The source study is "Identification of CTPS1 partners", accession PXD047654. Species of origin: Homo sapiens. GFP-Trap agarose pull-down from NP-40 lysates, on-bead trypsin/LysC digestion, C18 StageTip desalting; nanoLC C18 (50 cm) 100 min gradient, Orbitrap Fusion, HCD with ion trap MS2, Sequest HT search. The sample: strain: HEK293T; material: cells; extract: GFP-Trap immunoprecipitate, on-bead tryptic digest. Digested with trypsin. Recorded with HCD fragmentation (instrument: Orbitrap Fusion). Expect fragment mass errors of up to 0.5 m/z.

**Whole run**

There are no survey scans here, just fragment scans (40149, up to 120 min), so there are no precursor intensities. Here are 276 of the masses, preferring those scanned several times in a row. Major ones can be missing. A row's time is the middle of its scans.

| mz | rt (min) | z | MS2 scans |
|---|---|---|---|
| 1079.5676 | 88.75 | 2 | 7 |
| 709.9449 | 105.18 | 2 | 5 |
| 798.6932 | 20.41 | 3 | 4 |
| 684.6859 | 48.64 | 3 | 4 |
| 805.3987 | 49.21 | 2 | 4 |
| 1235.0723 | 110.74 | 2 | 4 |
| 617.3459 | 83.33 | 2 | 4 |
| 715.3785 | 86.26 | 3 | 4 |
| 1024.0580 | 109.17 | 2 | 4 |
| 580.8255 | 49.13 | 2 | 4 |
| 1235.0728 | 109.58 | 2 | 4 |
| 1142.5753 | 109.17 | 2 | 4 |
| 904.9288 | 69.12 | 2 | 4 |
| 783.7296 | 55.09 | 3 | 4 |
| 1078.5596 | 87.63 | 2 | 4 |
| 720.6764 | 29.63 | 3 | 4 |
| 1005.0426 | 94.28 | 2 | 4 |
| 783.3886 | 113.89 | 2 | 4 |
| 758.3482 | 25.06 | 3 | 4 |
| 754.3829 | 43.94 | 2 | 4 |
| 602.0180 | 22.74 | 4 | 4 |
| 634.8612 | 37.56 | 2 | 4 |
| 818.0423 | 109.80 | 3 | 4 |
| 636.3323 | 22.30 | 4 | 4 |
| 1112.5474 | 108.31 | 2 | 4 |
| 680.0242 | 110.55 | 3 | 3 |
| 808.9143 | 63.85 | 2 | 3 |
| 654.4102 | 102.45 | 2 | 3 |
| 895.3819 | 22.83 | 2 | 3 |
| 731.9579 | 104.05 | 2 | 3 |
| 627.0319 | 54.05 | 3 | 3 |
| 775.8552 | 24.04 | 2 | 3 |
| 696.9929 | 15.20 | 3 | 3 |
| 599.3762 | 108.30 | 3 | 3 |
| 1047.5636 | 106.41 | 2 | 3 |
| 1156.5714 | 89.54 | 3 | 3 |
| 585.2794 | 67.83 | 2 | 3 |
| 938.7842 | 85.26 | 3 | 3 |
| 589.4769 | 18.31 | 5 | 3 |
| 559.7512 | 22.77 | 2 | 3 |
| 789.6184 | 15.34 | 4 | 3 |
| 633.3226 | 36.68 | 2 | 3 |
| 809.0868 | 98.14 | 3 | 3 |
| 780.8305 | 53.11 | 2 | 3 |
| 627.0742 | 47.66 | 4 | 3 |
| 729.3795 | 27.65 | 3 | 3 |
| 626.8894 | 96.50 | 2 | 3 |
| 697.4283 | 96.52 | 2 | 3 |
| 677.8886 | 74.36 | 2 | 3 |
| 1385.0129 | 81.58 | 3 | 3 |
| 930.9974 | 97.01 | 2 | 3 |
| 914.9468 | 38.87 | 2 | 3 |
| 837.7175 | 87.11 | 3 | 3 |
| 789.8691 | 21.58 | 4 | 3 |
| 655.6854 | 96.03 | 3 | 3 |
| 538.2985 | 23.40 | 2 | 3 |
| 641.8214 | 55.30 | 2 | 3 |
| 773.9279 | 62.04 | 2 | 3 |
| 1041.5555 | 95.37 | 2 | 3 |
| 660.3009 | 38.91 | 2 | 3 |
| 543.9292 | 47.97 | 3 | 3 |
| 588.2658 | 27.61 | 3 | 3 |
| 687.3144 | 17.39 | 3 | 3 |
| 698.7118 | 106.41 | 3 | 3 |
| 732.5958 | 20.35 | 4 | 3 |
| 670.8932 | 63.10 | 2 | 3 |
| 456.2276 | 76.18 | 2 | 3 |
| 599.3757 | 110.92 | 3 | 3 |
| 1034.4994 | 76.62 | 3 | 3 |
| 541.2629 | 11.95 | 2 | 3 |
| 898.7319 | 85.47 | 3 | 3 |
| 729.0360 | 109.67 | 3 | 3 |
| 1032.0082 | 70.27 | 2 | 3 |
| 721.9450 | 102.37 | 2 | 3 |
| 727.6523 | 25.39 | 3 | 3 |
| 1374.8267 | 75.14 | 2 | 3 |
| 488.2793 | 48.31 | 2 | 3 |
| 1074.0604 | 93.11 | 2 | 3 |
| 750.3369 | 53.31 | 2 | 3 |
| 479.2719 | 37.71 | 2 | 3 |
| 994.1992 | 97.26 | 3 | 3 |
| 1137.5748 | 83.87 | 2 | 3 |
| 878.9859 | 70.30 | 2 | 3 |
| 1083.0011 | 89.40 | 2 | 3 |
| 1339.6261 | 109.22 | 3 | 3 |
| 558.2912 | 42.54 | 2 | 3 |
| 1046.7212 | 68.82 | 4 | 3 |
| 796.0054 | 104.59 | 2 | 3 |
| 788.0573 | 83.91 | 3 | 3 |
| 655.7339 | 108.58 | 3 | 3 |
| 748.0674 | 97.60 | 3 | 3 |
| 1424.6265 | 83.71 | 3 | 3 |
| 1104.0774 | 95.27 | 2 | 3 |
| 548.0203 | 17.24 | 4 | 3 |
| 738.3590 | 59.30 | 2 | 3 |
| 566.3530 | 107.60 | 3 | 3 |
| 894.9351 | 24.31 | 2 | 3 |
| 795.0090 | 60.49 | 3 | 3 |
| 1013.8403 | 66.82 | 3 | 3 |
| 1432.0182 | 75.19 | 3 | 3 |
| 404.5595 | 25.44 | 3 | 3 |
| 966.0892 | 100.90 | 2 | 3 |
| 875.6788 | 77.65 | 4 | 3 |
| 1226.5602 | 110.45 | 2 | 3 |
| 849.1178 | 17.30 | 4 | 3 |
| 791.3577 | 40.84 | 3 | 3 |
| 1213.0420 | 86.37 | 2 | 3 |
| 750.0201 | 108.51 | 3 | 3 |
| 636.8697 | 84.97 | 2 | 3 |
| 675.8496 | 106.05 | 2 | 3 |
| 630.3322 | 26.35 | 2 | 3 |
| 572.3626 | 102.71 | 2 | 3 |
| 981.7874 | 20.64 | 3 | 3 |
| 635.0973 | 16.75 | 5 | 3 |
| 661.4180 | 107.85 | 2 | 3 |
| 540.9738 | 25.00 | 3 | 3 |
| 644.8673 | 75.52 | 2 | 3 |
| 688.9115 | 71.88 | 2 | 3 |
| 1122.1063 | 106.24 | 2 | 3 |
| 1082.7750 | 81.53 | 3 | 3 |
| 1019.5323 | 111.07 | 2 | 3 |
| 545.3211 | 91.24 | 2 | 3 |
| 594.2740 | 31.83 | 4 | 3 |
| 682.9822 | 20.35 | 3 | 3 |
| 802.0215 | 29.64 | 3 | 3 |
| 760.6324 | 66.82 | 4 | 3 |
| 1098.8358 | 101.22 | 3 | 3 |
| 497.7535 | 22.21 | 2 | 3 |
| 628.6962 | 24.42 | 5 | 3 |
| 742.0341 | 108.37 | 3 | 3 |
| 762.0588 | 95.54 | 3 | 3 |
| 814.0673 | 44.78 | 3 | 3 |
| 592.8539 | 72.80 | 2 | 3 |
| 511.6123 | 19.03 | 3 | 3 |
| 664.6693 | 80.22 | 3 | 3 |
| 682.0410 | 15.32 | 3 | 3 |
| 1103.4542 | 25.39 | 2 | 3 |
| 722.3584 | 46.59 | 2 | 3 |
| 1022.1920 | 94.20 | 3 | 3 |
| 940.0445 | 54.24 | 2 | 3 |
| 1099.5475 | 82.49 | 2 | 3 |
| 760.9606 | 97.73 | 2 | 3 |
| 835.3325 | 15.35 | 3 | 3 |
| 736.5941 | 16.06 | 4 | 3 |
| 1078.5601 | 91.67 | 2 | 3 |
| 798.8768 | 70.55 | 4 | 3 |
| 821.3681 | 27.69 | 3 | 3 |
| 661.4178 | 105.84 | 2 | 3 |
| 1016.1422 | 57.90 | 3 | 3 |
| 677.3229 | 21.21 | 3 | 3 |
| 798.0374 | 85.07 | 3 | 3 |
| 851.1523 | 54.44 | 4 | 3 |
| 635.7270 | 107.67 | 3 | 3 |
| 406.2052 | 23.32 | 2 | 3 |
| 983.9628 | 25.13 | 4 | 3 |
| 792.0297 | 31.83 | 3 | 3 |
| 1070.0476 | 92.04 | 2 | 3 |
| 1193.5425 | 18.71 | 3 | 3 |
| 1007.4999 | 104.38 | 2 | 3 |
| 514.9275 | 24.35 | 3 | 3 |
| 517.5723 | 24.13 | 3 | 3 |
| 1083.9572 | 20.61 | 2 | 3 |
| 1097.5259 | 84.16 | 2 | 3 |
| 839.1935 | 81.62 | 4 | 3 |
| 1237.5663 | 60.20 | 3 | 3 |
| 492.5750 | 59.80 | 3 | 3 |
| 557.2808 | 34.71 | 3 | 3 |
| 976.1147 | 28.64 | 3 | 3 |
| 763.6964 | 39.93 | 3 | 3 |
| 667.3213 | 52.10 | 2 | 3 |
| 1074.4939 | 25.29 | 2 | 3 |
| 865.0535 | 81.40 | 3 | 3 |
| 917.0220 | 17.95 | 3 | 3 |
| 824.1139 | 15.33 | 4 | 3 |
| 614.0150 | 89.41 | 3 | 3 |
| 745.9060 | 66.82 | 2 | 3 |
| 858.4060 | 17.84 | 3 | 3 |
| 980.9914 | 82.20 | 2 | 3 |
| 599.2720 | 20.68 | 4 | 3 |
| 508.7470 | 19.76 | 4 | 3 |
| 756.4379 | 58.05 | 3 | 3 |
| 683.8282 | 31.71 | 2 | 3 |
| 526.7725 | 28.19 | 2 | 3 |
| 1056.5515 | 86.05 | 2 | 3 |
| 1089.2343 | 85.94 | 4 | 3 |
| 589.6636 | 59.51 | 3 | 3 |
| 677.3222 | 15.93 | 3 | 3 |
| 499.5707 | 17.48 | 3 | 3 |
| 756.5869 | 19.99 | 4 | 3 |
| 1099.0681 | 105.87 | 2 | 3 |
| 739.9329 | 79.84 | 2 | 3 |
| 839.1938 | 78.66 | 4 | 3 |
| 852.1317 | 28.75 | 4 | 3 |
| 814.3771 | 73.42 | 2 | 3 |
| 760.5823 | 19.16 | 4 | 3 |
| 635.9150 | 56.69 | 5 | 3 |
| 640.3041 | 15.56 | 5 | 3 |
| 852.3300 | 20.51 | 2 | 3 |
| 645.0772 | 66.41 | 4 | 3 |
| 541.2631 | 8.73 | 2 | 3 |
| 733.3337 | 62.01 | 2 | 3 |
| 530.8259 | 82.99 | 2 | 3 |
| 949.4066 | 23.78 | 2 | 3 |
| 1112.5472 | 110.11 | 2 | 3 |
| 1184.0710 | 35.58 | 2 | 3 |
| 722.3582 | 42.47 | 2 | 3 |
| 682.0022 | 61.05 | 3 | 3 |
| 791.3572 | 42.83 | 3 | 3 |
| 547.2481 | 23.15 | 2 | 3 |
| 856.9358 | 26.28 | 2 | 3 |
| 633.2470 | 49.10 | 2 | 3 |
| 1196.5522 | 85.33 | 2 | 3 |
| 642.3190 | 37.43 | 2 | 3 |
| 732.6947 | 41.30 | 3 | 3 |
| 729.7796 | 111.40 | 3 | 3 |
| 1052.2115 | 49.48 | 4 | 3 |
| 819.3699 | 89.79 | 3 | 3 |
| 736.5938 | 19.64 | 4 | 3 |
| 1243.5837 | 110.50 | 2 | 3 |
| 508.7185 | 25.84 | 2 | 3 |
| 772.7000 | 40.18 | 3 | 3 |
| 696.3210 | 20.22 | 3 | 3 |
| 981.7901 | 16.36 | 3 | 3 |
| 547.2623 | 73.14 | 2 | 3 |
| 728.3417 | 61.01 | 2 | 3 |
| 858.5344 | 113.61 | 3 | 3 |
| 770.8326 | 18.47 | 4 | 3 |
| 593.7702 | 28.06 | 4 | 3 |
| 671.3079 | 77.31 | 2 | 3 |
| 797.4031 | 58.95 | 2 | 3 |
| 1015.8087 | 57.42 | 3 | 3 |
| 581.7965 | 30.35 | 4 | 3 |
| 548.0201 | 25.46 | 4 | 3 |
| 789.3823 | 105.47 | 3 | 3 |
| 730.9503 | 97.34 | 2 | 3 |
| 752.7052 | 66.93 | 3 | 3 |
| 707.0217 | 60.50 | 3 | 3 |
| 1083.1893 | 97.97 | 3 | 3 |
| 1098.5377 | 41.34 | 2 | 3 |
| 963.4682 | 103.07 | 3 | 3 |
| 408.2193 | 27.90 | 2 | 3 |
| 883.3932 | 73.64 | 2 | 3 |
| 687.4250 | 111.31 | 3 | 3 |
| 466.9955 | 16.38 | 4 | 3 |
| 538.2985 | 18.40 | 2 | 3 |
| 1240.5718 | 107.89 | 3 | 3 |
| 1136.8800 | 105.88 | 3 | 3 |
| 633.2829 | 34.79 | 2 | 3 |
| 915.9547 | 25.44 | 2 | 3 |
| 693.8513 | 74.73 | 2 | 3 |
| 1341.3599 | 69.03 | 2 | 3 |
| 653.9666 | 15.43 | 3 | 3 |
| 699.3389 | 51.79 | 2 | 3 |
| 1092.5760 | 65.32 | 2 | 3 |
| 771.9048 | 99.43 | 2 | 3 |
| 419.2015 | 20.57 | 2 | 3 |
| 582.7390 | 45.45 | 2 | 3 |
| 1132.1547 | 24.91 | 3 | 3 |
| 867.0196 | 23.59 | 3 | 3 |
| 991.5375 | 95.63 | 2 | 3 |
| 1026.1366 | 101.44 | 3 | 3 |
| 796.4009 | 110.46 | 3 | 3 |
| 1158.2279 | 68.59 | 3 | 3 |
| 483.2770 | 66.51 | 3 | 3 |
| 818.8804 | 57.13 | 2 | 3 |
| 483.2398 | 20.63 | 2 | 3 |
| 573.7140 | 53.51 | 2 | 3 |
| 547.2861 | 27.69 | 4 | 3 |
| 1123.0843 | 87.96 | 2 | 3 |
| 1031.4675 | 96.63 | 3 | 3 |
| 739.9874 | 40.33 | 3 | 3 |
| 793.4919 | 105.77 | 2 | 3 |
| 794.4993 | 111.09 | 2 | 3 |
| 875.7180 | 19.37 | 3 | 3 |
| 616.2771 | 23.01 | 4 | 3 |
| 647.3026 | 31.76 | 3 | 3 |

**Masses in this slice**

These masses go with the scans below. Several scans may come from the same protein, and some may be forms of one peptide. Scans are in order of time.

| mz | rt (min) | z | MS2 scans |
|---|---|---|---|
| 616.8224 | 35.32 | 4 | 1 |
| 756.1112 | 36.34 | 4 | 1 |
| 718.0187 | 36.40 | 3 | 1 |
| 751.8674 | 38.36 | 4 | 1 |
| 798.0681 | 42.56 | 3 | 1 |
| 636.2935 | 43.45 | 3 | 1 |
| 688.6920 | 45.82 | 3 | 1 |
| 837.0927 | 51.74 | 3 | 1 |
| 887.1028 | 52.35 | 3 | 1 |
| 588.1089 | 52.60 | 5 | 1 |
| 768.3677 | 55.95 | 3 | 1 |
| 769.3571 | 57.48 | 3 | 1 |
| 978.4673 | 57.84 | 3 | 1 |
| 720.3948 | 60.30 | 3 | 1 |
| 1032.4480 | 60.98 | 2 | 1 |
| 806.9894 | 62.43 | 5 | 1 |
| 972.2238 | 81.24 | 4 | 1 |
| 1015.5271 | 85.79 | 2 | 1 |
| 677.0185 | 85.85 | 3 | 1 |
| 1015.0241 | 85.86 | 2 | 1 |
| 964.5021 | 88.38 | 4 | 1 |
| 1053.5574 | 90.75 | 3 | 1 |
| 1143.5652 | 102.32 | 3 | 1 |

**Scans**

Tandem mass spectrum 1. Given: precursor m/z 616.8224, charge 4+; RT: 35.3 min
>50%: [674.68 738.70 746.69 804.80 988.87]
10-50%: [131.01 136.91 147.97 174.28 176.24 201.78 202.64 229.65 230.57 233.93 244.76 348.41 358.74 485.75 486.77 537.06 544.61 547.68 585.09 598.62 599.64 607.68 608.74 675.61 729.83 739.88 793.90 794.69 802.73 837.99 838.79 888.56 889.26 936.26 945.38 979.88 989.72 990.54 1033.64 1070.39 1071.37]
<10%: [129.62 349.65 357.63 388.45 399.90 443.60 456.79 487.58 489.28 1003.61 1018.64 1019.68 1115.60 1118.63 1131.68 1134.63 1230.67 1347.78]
Assigned peaks:
| m/z | ion |
|---|---|
| 1347.78 | y12 |
| 674.68 | y12(2+) |
| 738.70 | y13(2+) +Q |
| 802.73 | y14(2+) +Q |
| 888.56 | y16(2+) +TA |
| 945.38 | y17(2+) +L |
| 988.87 | y18(2+) +S |
| 1070.39 | y19(2+) +Y |
| 1118.63 | y20(2+) +P |
| 489.28 | b4 |
Candidate peptides: {"VEPYSLTAQQSSLIREDKSNAK": "good"}

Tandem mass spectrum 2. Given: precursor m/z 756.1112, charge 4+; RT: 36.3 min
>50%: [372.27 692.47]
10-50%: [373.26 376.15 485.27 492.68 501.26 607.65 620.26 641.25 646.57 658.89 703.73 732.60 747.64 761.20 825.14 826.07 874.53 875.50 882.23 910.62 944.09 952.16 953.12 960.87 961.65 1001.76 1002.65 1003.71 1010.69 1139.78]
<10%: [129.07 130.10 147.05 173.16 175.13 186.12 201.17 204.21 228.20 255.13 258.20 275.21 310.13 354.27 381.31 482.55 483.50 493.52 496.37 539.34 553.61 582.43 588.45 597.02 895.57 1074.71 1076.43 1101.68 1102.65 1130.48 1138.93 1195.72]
Assigned peaks:
| m/z | ion |
|---|---|
| 147.05 | y1 +K |
| 204.21 | y2 +G |
| 275.21 | y3 +A |
| 372.27 | y4 +P |
| 485.27 | y5 +I |
| 874.53 | y8 +EIM[+15.9949] |
| 1002.65 | y9 +Q |
| 1101.68 | y10 +V |
| 496.37 | b10(2+) |
| 646.57 | b13(2+) +DNA |
| 703.73 | b14(2+) +N[+0.9840] |
| 732.60 | b15(2+) +G |
| 761.20 | b16(2+) +G |
| 825.14 | b17(2+) +Q |
| 882.23 | b18(2+) +N |
| 910.62 | b19(2+) +G |
| 607.65 | b19(3+) |
| 960.87 | b20(2+) +T |
| 641.25 | b20(3+) |
| 1010.69 | b21(2+) +V |
| 1074.71 | b22(2+) +Q |
| 1138.93 | b23(2+) +E |
| 1195.72 | b24(2+) +I |
| 129.07 | y1-18 |
| 258.20 | y3-17 |
| 310.13 | b4-18 |
| 952.16 | b20-18(2+) |
| 1001.76 | b21-18(2+) |
| 354.27 | y4-18 or b8(2+) |
| 373.26 | y4+i |
| 875.50 | y8+i |
| 1003.71 | y9+i |
| 1102.65 | y10+i |
Candidate peptides: {"GRGGPPGQFHDNAN[+0.9840]GGQNGTVQEIM[+15.9949]IPAGK": "fair", "GRGGPPGQFHDN[+0.9840]ANGGQNGTVQEIM[+15.9949]IPAGK": "speculative"}

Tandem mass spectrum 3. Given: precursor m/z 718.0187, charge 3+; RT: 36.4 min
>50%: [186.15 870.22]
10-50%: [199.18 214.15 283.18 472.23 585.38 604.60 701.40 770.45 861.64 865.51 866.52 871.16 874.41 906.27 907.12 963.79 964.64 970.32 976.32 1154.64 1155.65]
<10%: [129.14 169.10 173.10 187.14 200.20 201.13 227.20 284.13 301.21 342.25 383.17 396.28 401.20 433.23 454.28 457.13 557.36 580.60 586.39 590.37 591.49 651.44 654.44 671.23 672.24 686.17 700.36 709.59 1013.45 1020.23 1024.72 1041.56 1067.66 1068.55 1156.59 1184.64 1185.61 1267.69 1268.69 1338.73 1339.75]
Assigned peaks:
| m/z | ion |
|---|---|
| 865.51 | y7 |
| 433.23 | y7(2+) |
| 1154.64 | y10 +SSD |
| 1267.69 | y11 +L |
| 1338.73 | y12 +A |
| 870.22 | y16(2+) |
| 970.32 | y18(2+) +SI |
| 214.15 | b2 +NV |
| 301.21 | b3 +S |
| 129.14 | y1-18 |
| 283.18 | b3-18 |
| 396.28 | b4-18 |
| 186.15 | a2 |
| 866.52 | y7+i |
| 1155.65 | y10+i |
| 1268.69 | y11+i |
| 1339.75 | y12+i |
Candidate peptides: {"NVSIPSSEALSSDPSYNKEK": "good"}

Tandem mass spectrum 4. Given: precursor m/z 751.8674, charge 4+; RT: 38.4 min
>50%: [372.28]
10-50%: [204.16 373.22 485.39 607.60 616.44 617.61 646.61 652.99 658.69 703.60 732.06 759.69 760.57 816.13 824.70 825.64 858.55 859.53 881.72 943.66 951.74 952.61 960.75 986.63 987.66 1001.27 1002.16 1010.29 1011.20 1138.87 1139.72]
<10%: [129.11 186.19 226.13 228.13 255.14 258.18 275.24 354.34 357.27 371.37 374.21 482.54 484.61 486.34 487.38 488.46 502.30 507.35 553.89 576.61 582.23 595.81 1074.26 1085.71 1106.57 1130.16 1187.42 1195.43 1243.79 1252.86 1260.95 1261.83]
Assigned peaks:
| m/z | ion |
|---|---|
| 204.16 | y2 +GK |
| 275.24 | y3 +A |
| 372.28 | y4 +P |
| 485.39 | y5 +I |
| 616.44 | y6 +M |
| 858.55 | y8 +EI |
| 986.63 | y9 +Q |
| 1085.71 | y10 +V |
| 1243.79 | y12 +GT |
| 1106.57 | b11 |
| 553.89 | b11(2+) |
| 646.61 | b13(2+) +NA |
| 703.60 | b14(2+) +N |
| 732.06 | b15(2+) +G |
| 760.57 | b16(2+) +G |
| 507.35 | b16(3+) |
| 824.70 | b17(2+) +Q |
| 881.72 | b18(2+) +N |
| 960.75 | b20(2+) +GT |
| 1010.29 | b21(2+) +V |
| 1074.26 | b22(2+) +Q |
| 1138.87 | b23(2+) +E |
| 1195.43 | b24(2+) +I |
| 258.18 | y3-17 |
| 951.74 | b20-18(2+) |
| 1001.27 | b21-18(2+) |
| 354.34 | b8(2+) or y4-18 |
| 373.22 | y4+i |
| 486.34 | y5+i |
| 859.53 | y8+i |
Candidate peptides: {"GRGGPPGQFHDNANGGQNGTVQEIMIPAGK": "firm"}

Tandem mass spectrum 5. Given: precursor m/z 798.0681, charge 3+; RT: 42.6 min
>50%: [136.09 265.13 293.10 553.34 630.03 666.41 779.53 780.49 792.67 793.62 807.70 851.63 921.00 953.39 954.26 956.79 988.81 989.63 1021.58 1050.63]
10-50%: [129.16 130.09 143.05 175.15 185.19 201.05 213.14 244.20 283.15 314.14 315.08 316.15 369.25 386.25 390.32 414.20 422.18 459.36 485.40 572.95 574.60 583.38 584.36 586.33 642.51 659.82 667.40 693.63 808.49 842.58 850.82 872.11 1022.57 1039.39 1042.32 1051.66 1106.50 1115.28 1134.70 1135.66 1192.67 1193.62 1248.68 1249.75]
Assigned peaks:
| m/z | ion |
|---|---|
| 175.15 | y1 +R |
| 553.34 | y4 +YSQ |
| 666.41 | y5 +L |
| 779.53 | y6 +L |
| 1021.58 | y8 +NQ |
| 1134.70 | y9 +L |
| 1248.68 | y10 +N |
| 693.63 | y11(2+) +H |
| 1050.63 | y17(2+) |
| 1115.28 | y18(2+) +E |
| 293.10 | b2 +YE |
| 422.18 | b3 +E |
| 572.95 | b9(2+) |
| 630.03 | b10(2+) +N |
| 265.13 | a2 |
| 807.70 | y13(2+) or b13(2+) |
| 136.09 | immonium Y |
| 1022.57 | y8+i |
| 1135.66 | y9+i |
| 1249.75 | y10+i |
Candidate peptides: {"YEETQKEVHNLNQLLYSQR": "firm"}

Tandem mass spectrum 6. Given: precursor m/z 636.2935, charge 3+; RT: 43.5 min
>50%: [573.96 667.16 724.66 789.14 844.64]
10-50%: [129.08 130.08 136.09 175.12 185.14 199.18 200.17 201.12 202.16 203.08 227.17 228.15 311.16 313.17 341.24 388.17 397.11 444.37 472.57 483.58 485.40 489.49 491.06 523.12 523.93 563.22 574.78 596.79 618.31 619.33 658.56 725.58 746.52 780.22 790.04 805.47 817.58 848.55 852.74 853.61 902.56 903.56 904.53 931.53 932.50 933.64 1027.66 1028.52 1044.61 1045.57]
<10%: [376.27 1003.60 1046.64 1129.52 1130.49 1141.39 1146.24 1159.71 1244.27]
Assigned peaks:
| m/z | ion |
|---|---|
| 175.12 | y1 +R |
| 444.37 | y3 +RI |
| 523.12 | y8(2+) |
| 573.96 | y9(2+) +T |
| 667.16 | y10(2+) +W |
| 724.66 | y11(2+) +D |
| 483.58 | y11(3+) |
| 789.14 | y12(2+) +E |
| 852.74 | y13(2+) +Q |
| 203.08 | b2 +DS |
| 1129.52 | y9-17 |
| 185.14 | b2-18 |
| 313.17 | b3-18 |
Candidate peptides: {"DSQEDWTTFTHDRIR": "firm"}

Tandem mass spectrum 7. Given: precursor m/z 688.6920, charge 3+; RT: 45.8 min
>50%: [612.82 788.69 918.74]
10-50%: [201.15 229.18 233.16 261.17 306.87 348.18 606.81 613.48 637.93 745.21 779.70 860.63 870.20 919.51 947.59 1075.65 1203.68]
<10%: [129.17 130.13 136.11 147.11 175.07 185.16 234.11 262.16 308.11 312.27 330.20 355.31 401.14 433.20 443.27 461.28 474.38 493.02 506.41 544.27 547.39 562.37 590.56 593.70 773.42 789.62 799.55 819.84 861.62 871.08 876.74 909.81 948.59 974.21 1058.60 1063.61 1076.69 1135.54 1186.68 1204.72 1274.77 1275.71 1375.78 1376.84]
Against scan 1, the neutral mass is about 400.21 Da lighter. Shifted by that mass, divided by the ion's charge: that scan's y12 to 947.59 (y8 here), y12(2+) to 474.38 (y8(2+) here), y17(2+) to 745.21 (y13(2+) here), y18(2+) to 788.69 (y14(2+) here), y19(2+) to 870.20 (y15(2+) here).
Assigned peaks:
| m/z | ion |
|---|---|
| 147.11 | y1 +K |
| 547.39 | y4 +RED |
| 773.42 | y6 +LI |
| 860.63 | y7 +S |
| 947.59 | y8 +S |
| 474.38 | y8(2+) |
| 1075.65 | y9 +Q |
| 1203.68 | y10 +Q |
| 1274.77 | y11 +A |
| 637.93 | y11(2+) |
| 1375.78 | y12 +T |
| 745.21 | y13(2+) +L |
| 788.69 | y14(2+) +S |
| 870.20 | y15(2+) +Y |
| 918.74 | y16(2+) +P |
| 612.82 | y16(3+) |
| 229.18 | b2 +VE |
| 129.17 | y1-18 |
| 130.13 | y1-17 |
| 1058.60 | y9-17 |
| 779.70 | y14-18(2+) |
| 909.81 | y16-18(2+) |
| 974.21 | y17-18(2+) |
| 201.15 | a2 |
| 461.28 | a4 |
| 136.11 | immonium Y |
| 861.62 | y7+i |
| 948.59 | y8+i |
| 1076.69 | y9+i |
| 1275.71 | y11+i |
| 1376.84 | y12+i |
Candidate peptides: {"VEPYSLTAQQSSLIREDK": "firm"}

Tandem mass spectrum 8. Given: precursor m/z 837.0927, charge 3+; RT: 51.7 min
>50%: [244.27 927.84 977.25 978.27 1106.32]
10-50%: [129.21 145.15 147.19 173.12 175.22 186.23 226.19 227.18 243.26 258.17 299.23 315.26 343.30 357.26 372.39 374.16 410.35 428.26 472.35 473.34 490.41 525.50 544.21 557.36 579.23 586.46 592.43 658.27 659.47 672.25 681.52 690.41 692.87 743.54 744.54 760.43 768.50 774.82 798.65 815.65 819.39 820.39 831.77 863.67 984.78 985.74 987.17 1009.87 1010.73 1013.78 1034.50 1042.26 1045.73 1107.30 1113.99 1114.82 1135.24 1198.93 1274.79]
Assigned peaks:
| m/z | ion |
|---|---|
| 147.19 | y1 +K |
| 244.27 | y2 +P |
| 343.30 | y3 +V |
| 681.52 | y7 |
| 768.50 | y8 +S |
| 579.23 | y12(2+) |
| 798.65 | y16(2+) |
| 927.84 | y18(2+) +EE |
| 977.25 | y19(2+) +V |
| 1106.32 | y21(2+) +EE |
| 1198.93 | y23(2+) +GQ |
| 299.23 | b3 +LGQ |
| 428.26 | b4 +E |
| 557.36 | b5 +E |
| 129.21 | y1-18 |
| 226.19 | y2-18 |
| 410.35 | b4-18 |
Candidate peptides: {"LGQEEVEEERGPAM[+15.9949]AVSPLGAVPK": "firm"}

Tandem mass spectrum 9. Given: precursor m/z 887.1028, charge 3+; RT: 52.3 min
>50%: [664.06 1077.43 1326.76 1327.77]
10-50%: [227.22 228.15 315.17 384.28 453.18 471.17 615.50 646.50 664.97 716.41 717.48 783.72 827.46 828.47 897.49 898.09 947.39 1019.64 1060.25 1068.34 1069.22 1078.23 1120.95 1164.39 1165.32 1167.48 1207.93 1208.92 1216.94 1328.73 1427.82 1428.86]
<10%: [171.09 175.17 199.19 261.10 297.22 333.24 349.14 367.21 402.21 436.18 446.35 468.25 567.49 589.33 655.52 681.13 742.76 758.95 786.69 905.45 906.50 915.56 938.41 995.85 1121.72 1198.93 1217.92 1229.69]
Assigned peaks:
| m/z | ion |
|---|---|
| 175.17 | y1 +R |
| 446.35 | y4 +LGT |
| 646.50 | y6 +SI |
| 905.45 | y9 +GSD |
| 1019.64 | y10 +N |
| 1229.69 | y12 +PI |
| 615.50 | y12(2+) |
| 1326.76 | y13 +P |
| 664.06 | y13(2+) |
| 1427.82 | y14 +T |
| 947.39 | y19(2+) |
| 1077.43 | y21(2+) +PY |
| 1120.95 | y22(2+) +S |
| 1207.93 | y24(2+) +SS |
| 1068.34 | y21-18(2+) |
| 228.15 | b3-18 |
| 402.21 | b5-18 |
| 315.17 | b4-18 or y3-18 |
| 897.49 | y18(2+) or b19-18(2+) |
| 1164.39 | y23(2+) or b24(2+) |
| 1327.77 | y13+i |
| 1428.86 | y14+i |
Candidate peptides: {"GSTSSSPYVAASHTPPINGSDSILGTR": "firm"}

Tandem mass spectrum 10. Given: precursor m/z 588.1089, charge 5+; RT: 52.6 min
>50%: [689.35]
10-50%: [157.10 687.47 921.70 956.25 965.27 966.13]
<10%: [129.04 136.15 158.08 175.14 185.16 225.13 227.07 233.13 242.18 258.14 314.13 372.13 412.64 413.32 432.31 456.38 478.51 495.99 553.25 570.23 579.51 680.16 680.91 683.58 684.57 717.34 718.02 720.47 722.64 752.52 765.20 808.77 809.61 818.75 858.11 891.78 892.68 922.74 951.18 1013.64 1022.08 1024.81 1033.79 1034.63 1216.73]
Assigned peaks:
| m/z | ion |
|---|---|
| 175.14 | y1 +R |
| 687.47 | y6 |
| 412.64 | y7(2+) +H |
| 965.27 | y17(2+) |
| 185.16 | b2 +AL |
| 242.18 | b3 +G |
| 921.70 | b26(3+) |
| 570.23 | y5-18 |
| 157.10 | a2 or y1-18 |
| 956.25 | y17-18(2+) or y26(3+) |
Candidate peptides: {"ALGAEIVRTPTNARFDSPESHVGVAWR": "good"}

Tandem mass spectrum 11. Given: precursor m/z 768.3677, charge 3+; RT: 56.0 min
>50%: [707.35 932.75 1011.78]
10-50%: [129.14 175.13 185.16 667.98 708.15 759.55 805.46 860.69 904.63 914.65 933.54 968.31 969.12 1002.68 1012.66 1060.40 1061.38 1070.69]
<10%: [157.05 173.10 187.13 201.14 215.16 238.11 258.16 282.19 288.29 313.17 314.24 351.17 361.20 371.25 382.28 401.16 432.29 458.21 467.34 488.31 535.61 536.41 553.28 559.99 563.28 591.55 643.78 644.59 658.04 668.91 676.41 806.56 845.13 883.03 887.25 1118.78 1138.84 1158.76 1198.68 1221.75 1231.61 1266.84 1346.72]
Assigned peaks:
| m/z | ion |
|---|---|
| 175.13 | y1 +R |
| 361.20 | y3 +AD |
| 432.29 | y4 +A |
| 563.28 | y5 +M |
| 676.41 | y6 +L |
| 805.46 | y7 +E |
| 933.54 | y8 +K |
| 467.34 | y8(2+) |
| 1070.69 | y9 +H |
| 1198.68 | y10 +Q |
| 860.69 | y14(2+) |
| 932.75 | y16(2+) +GS |
| 968.31 | y17(2+) +A |
| 1011.78 | y18(2+) +S |
| 1060.40 | y19(2+) +P |
| 707.35 | y19(3+) |
| 185.16 | b2 +[+42.0106]-AA |
| 282.19 | b3 +P |
| 553.28 | b11(2+) |
| 1002.68 | y18-18(2+) |
| 351.17 | b4-18 |
| 806.56 | y7+i |
Candidate peptides: {"[+42.0106]-AAPSAGSWSTFQHKELMAADR": "firm"}

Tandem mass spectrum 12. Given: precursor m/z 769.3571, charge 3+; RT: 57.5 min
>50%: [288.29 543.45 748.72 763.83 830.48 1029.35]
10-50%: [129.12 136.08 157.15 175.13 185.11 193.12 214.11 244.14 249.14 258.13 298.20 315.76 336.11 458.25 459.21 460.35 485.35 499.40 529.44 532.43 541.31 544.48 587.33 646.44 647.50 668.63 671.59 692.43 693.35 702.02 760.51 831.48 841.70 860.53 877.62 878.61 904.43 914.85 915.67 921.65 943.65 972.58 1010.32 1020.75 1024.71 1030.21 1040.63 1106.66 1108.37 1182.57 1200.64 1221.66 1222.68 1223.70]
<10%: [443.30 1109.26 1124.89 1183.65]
Assigned peaks:
| m/z | ion |
|---|---|
| 175.13 | y1 +R |
| 288.29 | y2 +L |
| 532.43 | y4 +ED |
| 646.44 | y5 +N |
| 830.48 | y7 +AL |
| 1106.66 | y9 +YI |
| 1221.66 | y10 +D |
| 878.61 | y15(2+) |
| 336.11 | b3 +GYD |
| 543.45 | b10(2+) |
| 1200.64 | b11 +D |
| 1010.32 | b18(2+) |
| 157.15 | y1-18 |
| 193.12 | a2 |
| 943.65 | y8 or b17-18(2+) |
| 136.08 | immonium Y |
| 647.50 | y5+i |
| 831.48 | y7+i |
| 1222.68 | y10+i |
Candidate peptides: {"GYDQSAYDGKDYIALNEDLR": "firm"}

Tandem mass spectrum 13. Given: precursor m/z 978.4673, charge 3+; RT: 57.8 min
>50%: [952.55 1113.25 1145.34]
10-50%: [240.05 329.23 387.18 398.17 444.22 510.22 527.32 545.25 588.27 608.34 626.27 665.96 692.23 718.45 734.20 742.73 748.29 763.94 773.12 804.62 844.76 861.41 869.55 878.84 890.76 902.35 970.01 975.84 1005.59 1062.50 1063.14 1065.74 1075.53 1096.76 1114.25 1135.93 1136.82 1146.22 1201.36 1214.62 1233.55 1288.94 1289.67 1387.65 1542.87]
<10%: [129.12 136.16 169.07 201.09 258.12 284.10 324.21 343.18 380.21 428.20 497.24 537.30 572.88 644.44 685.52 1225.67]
Assigned peaks:
| m/z | ion |
|---|---|
| 588.27 | y5 |
| 1233.55 | y11 |
| 1387.65 | y13 +PG |
| 890.76 | y17(2+) |
| 1096.76 | y21(2+) |
| 1145.34 | y22(2+) +P |
| 763.94 | y22(3+) |
| 1288.94 | y25(2+) +SAE |
| 258.12 | b3 +VSA |
| 444.22 | b5 +VS |
| 644.44 | b7 +AE |
| 1065.74 | b22(2+) |
| 169.07 | b2-18 |
| 240.05 | b3-18 |
| 497.24 | b6-18 |
| 1289.67 | b14-18 |
| 329.23 | a4 |
Candidate peptides: {"VSAVSAEPPTTLPGTHPGLSETTNPM[+15.9949]GHM isolated at M+1": "fair", "VSAVSAEPPTTLPGTHPGLSETTNPMGHM[+15.9949] isolated at M+1": "speculative"}

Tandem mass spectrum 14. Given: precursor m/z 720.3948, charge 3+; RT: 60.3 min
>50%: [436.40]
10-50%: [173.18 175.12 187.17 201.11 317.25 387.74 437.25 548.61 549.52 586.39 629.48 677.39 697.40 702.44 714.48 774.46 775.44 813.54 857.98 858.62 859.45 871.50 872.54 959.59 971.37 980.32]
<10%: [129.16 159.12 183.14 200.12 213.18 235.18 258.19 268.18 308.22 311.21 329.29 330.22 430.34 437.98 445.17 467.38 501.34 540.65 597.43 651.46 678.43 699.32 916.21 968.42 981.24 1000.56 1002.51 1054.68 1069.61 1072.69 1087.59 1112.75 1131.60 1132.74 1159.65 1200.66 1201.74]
Assigned peaks:
| m/z | ion |
|---|---|
| 317.25 | y3 +GLK |
| 159.12 | y3(2+) |
| 430.34 | y4 +I |
| 501.34 | y5 +A |
| 629.48 | y6 +Q |
| 858.62 | y8 +TQ |
| 959.59 | y9 +T |
| 1072.69 | y10 +L |
| 1159.65 | y11 +S |
| 857.98 | y16(2+) |
| 980.32 | y18(2+) +ED |
| 201.11 | b2 +SL |
| 445.17 | b4 +ED |
| 714.48 | b6 +IR |
| 1000.56 | b9 +SQA |
| 1087.59 | b10 +S |
| 1200.66 | b11 +L |
| 651.46 | b12(2+) +T |
| 129.16 | y1-18 |
| 1054.68 | y10-18 |
| 183.14 | b2-18 |
| 697.40 | b6-17 |
| 1069.61 | b10-18 |
| 173.18 | a2 |
| 859.45 | y8+i |
| 1201.74 | b11+i |
Candidate peptides: {"SLEDIRSQASLTTQQAIGLK": "firm"}

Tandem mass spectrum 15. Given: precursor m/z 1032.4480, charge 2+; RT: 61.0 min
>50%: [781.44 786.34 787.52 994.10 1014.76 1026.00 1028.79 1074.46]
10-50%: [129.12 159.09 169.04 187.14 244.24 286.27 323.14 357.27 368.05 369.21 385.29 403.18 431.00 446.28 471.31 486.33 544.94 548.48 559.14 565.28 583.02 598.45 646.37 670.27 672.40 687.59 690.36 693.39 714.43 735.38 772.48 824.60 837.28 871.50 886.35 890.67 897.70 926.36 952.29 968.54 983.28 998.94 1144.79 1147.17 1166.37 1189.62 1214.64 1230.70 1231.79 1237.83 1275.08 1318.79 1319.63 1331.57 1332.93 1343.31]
Assigned peaks:
| m/z | ion |
|---|---|
| 286.27 | b3 +LGD |
| 385.29 | b4 +V |
| 486.33 | b5 +T |
| 672.40 | b7 +DA |
| 787.52 | b8 +D |
| 1074.46 | b11 +SEA |
| 1189.62 | b12 +D |
| 1318.79 | b13 +E |
| 1319.63 | b13+i |
Candidate peptides: {"LGDVTDADSEADENEQVSAV": "good"}

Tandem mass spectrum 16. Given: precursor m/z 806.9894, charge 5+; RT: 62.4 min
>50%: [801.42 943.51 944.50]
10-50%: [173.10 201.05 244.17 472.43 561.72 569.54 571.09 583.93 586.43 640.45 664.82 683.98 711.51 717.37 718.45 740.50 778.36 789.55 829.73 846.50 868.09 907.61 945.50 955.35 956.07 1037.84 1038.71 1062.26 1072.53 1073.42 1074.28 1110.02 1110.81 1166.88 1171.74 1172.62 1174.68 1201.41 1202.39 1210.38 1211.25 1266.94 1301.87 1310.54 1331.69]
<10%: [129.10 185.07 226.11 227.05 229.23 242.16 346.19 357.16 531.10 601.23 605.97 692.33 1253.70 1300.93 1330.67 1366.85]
Assigned peaks:
| m/z | ion |
|---|---|
| 531.10 | y4 |
| 717.37 | y5 +W |
| 846.50 | y6 +E |
| 943.51 | y7 +P |
| 472.43 | y7(2+) |
| 1072.53 | y8 +E |
| 1171.74 | y9 +V |
| 586.43 | y9(2+) |
| 201.05 | b2 +LS |
| 683.98 | b13(2+) |
| 740.50 | b14(2+) +L |
| 1266.94 | b24(2+) |
| 1310.54 | b25(2+) +S |
| 1366.85 | b26(2+) +L |
| 1172.62 | b22-18(2+) |
| 173.10 | a2 |
| 1210.38 | b23(2+) or y32-18(3+) |
| 944.50 | y7+i |
| 1073.42 | y8+i |
Candidate peptides: {"LSPSTSGPHSHDYLPQEREGEGGLSLQVEPEWRNEL": "good"}

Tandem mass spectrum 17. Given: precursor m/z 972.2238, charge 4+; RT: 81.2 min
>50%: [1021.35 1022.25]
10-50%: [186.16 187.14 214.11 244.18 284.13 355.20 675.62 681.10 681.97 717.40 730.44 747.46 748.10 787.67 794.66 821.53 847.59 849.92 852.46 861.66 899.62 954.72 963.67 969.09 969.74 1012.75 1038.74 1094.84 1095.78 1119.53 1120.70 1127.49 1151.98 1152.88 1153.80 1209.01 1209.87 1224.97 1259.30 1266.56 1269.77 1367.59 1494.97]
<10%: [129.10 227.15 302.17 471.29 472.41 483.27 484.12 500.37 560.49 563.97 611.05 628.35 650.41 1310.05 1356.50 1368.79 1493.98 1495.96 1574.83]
Assigned peaks:
| m/z | ion |
|---|---|
| 244.18 | y2 +PK |
| 500.37 | y4 +KQ |
| 628.35 | y5 +Q |
| 1574.83 | y14 |
| 1021.35 | y18(2+) |
| 1094.84 | y19(2+) +F |
| 730.44 | y19(3+) |
| 1152.88 | y20(2+) +D |
| 1209.01 | y21(2+) +L |
| 1310.05 | y23(2+) +TT |
| 1224.97 | y32(3+) |
| 214.11 | b2 +NV |
| 1119.53 | b10 |
| 560.49 | b10(2+) |
| 1266.56 | b11 +F |
| 1367.59 | b12 +T |
| 129.10 | y1-18 |
| 227.15 | y2-17 |
| 355.20 | y3-17 |
| 483.27 | y4-17 |
| 284.13 | b3-17 |
| 471.29 | b5-18 |
| 186.16 | a2 |
| 1368.79 | b12+i |
Candidate peptides: {"NVSTSKPEFEFTTLDFPELQGAENN[+0.9840]MSEIQKQPK isolated at M+1": "speculative", "NVSTSKPEFEFTTLDFPELQGAEN[+0.9840]NMSEIQKQPK isolated at M+1": "speculative", "NVSTSKPEFEFTTLDFPELQGAENNMSEIQKQPK isolated at M+2": "speculative"}

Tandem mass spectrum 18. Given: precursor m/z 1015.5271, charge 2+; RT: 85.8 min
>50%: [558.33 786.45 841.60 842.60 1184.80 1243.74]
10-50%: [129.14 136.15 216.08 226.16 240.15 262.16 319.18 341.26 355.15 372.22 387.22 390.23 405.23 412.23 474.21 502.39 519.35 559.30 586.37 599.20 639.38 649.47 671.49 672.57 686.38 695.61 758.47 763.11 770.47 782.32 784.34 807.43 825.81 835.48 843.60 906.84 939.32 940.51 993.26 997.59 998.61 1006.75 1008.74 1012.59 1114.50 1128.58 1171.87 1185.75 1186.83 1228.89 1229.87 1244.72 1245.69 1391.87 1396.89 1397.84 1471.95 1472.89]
Assigned peaks:
| m/z | ion |
|---|---|
| 558.33 | y5 |
| 671.49 | y6 +L |
| 1243.74 | y11 |
| 405.23 | b3 +KEF |
| 639.38 | b5 +SF |
| 786.45 | b6 +F |
| 1471.95 | b12 |
| 129.14 | y1-18 |
| 240.15 | b2-18 |
| 387.22 | b3-18 |
| 474.21 | b4-18 |
| 758.47 | a6 |
| 559.30 | y5+i |
| 1244.72 | y11+i |
| 1472.89 | b12+i |
Candidate peptides: {"KEFSFFPQSFILPQDAK isolated at M+1": "good"}

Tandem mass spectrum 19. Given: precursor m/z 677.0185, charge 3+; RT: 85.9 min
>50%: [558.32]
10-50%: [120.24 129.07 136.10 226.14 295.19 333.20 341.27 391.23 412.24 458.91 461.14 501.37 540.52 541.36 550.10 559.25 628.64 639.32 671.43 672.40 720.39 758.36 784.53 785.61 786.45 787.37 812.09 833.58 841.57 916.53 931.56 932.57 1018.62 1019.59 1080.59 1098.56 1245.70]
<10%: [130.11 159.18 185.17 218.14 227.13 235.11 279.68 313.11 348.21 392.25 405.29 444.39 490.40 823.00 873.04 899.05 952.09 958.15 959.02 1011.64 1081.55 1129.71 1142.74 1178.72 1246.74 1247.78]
Assigned peaks:
| m/z | ion |
|---|---|
| 218.14 | y2 +AK |
| 333.20 | y3 +D |
| 461.14 | y4 +Q |
| 558.32 | y5 +P |
| 279.68 | y5(2+) |
| 671.43 | y6 +L |
| 784.53 | y7 +I |
| 931.56 | y8 +F |
| 1018.62 | y9 +S |
| 405.29 | b3 +KEF |
| 639.32 | b5 +SF |
| 786.45 | b6 +F |
| 1011.64 | b8 +PQ |
| 1098.56 | b9 +S |
| 550.10 | b9(2+) |
| 1245.70 | b10 +F |
| 444.39 | y4-17 |
| 1129.71 | y10-17 |
| 1080.59 | b9-18 |
| 120.24 | immonium F |
| 559.25 | y5+i |
| 785.61 | y7+i |
| 1019.59 | y9+i |
| 1081.55 | b9-18+i |
| 1246.74 | b10+i |
Candidate peptides: {"KEFSFFPQSFILPQDAK": "firm"}

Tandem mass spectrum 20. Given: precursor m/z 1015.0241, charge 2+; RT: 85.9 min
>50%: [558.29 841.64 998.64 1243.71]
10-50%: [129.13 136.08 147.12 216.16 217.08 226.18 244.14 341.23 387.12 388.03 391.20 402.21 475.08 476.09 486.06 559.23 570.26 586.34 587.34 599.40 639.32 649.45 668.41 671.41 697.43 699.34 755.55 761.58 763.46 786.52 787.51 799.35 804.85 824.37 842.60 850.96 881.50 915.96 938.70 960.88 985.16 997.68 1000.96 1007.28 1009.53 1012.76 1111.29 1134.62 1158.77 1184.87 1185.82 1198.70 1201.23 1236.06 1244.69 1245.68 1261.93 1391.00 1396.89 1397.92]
The same neutral mass as scan 19, in a different charge state and at about the same time. The peaks in common include that scan's b5, b6, y5 and y6.
Assigned peaks:
| m/z | ion |
|---|---|
| 147.12 | y1 +K |
| 558.29 | y5 |
| 671.41 | y6 +L |
| 1243.71 | y11 |
| 1391.00 | y12 +F |
| 639.32 | b5 |
| 786.52 | b6 +F |
| 129.13 | y1-18 |
| 387.12 | b3-18 |
| 388.03 | b3-17 |
| 475.08 | b4-17 |
| 559.23 | y5+i |
| 1244.69 | y11+i |
Candidate peptides: {"KEFSFFPQSFILPQDAK": "good"}

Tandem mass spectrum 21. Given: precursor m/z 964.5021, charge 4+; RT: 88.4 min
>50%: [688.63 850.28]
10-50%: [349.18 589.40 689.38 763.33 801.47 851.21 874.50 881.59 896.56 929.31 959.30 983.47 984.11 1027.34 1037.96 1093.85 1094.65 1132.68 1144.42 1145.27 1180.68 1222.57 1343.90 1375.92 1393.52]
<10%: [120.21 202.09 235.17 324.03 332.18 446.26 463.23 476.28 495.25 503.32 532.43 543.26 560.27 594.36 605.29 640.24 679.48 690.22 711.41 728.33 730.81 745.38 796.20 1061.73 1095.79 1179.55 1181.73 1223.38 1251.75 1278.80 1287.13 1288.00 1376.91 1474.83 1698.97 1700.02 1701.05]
Assigned peaks:
| m/z | ion |
|---|---|
| 503.32 | y5 |
| 1278.80 | y13 |
| 1375.92 | y14 +P |
| 688.63 | y14(2+) |
| 801.47 | y16(2+) +PE |
| 1698.97 | y17 +P |
| 850.28 | y17(2+) |
| 1027.34 | y20(2+) +QLL |
| 730.81 | y21(3+) +H |
| 1144.42 | y22(2+) +P |
| 763.33 | y22(3+) |
| 796.20 | y23(3+) +V |
| 1222.57 | y24(2+) +G |
| 929.31 | y27(3+) +VLE |
| 983.47 | y28(3+) +Y |
| 1037.96 | y29(3+) +Y |
| 1093.85 | y31(3+) +PA |
| 202.09 | b2 +NS |
| 349.18 | b3 +F |
| 463.23 | b4 +N |
| 745.38 | b7 +NPA |
| 332.18 | b3-17 |
| 446.26 | b4-17 |
| 560.27 | b5-17 |
| 728.33 | b7-17 |
| 120.21 | immonium F |
| 1376.91 | y14+i |
| 1700.02 | y17+i |
Candidate peptides: {"NSFNNPAYYVLEGVPHQLLPPEPPSPARAPVPSATK": "firm"}

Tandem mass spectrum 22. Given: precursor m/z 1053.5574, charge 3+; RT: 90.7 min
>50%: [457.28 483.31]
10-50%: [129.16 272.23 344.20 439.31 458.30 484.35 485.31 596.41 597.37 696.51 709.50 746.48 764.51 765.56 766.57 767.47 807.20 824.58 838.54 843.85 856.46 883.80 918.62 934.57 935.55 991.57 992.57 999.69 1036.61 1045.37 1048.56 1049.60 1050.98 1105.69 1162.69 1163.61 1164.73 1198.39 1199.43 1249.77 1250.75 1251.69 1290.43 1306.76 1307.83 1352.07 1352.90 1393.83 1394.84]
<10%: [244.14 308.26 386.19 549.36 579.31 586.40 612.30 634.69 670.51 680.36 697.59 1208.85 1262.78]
Assigned peaks:
| m/z | ion |
|---|---|
| 272.23 | y2 +PR |
| 386.19 | y3 +N |
| 483.31 | y4 +P |
| 596.41 | y5 +L |
| 709.50 | y6 +L |
| 766.57 | y7 +G |
| 934.57 | y9 +PA |
| 991.57 | y10 +G |
| 1048.56 | y11 +G |
| 1105.69 | y12 +G |
| 1162.69 | y13 +G |
| 1249.77 | y14 +S |
| 1306.76 | y15 +G |
| 1393.83 | y16 +S |
| 1198.39 | y26(2+) |
| 1352.07 | y29(2+) +PPL |
| 344.20 | b3 +NTK |
| 457.28 | b4 +L |
| 764.51 | b7 +PPL |
| 918.62 | b9 +PG |
| 1262.78 | b13 |
| 579.31 | y5-17 |
| 439.31 | b4-18 |
| 746.48 | b7-18 |
| 458.30 | b4+i |
| 484.35 | y4+i |
| 597.37 | y5+i |
| 765.56 | b7+i |
| 767.47 | y7+i |
| 992.57 | y10+i |
| 1049.60 | y11+i |
| 1163.61 | y13+i |
| 1250.75 | y14+i |
| 1307.83 | y15+i |
| 1394.84 | y16+i |
Candidate peptides: {"NTKLPPLPGSGSILENFSGSGGGGPAGLLPNPR": "firm"}

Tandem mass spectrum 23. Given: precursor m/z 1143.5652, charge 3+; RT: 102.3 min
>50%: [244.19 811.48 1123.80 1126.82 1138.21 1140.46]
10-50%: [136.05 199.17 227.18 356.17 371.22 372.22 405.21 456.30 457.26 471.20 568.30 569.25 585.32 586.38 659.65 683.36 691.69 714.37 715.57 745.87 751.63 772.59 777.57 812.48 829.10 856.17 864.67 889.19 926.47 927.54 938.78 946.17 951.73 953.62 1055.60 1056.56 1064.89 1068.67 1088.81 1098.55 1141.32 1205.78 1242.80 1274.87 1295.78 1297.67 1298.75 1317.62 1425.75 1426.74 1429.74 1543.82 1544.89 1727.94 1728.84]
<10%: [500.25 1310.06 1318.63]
Assigned peaks:
| m/z | ion |
|---|---|
| 244.19 | y2 +PK |
| 585.32 | y5 +EPD |
| 714.37 | y6 +E |
| 811.48 | y7 +P |
| 926.47 | y8 +D |
| 1055.60 | y9 +E |
| 1297.67 | y11 +EI |
| 1425.75 | y12 +Q |
| 1242.80 | b12 |
| 1543.82 | b14 +WD |
| 772.59 | b14(2+) |
| 829.10 | b15(2+) +I |
| 1727.94 | b16 +A |
| 864.67 | b16(2+) |
| 946.17 | b17(2+) +Y |
| 1310.06 | b23(2+) |
| 568.30 | y5-17 |
| 199.17 | a2 |
| 227.18 | b2 or y2-17 |
| 456.30 | y4 or b5 |
| 136.05 | immonium Y |
| 569.25 | y5-17+i |
| 715.57 | y6+i |
| 812.48 | y7+i |
| 927.54 | y8+i |
| 1056.56 | y9+i |
| 1298.75 | y11+i |
| 1426.74 | y12+i |
| 1544.89 | b14+i |
| 1728.84 | b16+i |
Candidate peptides: {"LITGASDSELRVWDIAYLQEIEDPEEPDPK": "firm"}

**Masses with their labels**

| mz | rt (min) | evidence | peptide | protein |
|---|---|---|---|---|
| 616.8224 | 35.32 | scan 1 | VEPYSLTAQQSSLIREDKSNAK | UHRF1 |
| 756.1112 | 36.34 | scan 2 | GRGGPPGQFHDNAN[+0.9840]GGQNGTVQEIM[+15.9949]IPAGK (site uncertain) | KHSRP |
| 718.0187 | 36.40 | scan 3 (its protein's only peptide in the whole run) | NVSIPSSEALSSDPSYNKEK | SECISBP2 (rests on one peptide) |
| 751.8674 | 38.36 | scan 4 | GRGGPPGQFHDNANGGQNGTVQEIMIPAGK | KHSRP |
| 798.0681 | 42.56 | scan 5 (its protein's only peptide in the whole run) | YEETQKEVHNLNQLLYSQR | CEP55 (rests on one peptide) |
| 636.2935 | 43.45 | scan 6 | DSQEDWTTFTHDRIR | INPPL1 |
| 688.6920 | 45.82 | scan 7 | VEPYSLTAQQSSLIREDK | UHRF1 |
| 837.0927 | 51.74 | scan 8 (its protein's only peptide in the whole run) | LGQEEVEEERGPAM[+15.9949]AVSPLGAVPK | TYSND1 (rests on one peptide) |
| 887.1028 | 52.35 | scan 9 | GSTSSSPYVAASHTPPINGSDSILGTR | TCF12 |
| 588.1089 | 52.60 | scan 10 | ALGAEIVRTPTNARFDSPESHVGVAWR | CBS |
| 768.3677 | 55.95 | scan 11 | [+42.0106]-AAPSAGSWSTFQHKELMAADR | CASP2 |
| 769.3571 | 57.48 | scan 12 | GYDQSAYDGKDYIALNEDLR | HLA-C |
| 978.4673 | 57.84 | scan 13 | VSAVSAEPPTTLPGTHPGLSETTNPM[+15.9949]GHM isolated at M+1 (site uncertain) | TCF12 |
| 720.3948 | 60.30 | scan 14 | SLEDIRSQASLTTQQAIGLK | POLL |
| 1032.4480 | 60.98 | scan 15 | LGDVTDADSEADENEQVSAV | RAPGEF6 |
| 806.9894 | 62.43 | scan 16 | LSPSTSGPHSHDYLPQEREGEGGLSLQVEPEWRNEL | MOV10 |
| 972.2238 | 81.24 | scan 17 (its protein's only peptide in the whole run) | NVSTSKPEFEFTTLDFPELQGAENN[+0.9840]MSEIQKQPK isolated at M+1 (uncertain) | SECISBP2 (rests on one peptide) |
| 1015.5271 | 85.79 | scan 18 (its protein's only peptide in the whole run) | KEFSFFPQSFILPQDAK isolated at M+1 | TTLL4 (rests on one peptide) |
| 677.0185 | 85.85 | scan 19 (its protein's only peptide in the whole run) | KEFSFFPQSFILPQDAK | TTLL4 (rests on one peptide) |
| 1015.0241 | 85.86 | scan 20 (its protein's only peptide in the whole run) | KEFSFFPQSFILPQDAK | TTLL4 (rests on one peptide) |
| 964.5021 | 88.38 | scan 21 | NSFNNPAYYVLEGVPHQLLPPEPPSPARAPVPSATK | INPPL1 |
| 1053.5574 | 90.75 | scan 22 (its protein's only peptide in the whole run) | NTKLPPLPGSGSILENFSGSGGGGPAGLLPNPR | GLI2 (rests on one peptide) |
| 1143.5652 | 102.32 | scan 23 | LITGASDSELRVWDIAYLQEIEDPEEPDPK | WDR3 |

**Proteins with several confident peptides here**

- Scans 1 and 7: 2 peptides of E3 ubiquitin-protein ligase UHRF1 (UHRF1, Q96T88). These scans cover residues 671-692 of its 793 residues.
- Scans 3 and 17: 2 peptides of Selenocysteine insertion sequence-binding protein 2 (SECISBP2, Q96T21). These scans cover residues 208-241 and 336-355 of its 854 residues.
- Scans 6 and 21: 2 peptides of Phosphatidylinositol 3,4,5-trisphosphate 5-phosphatase 2 (INPPL1, O15357). These scans cover residues 351-365 and 979-1014 of its 1258 residues.
- Scans 9 and 13: 2 peptides of Transcription factor 12 (TCF12, Q99081). These scans cover residues 300-326 and 654-682 of its 682 residues.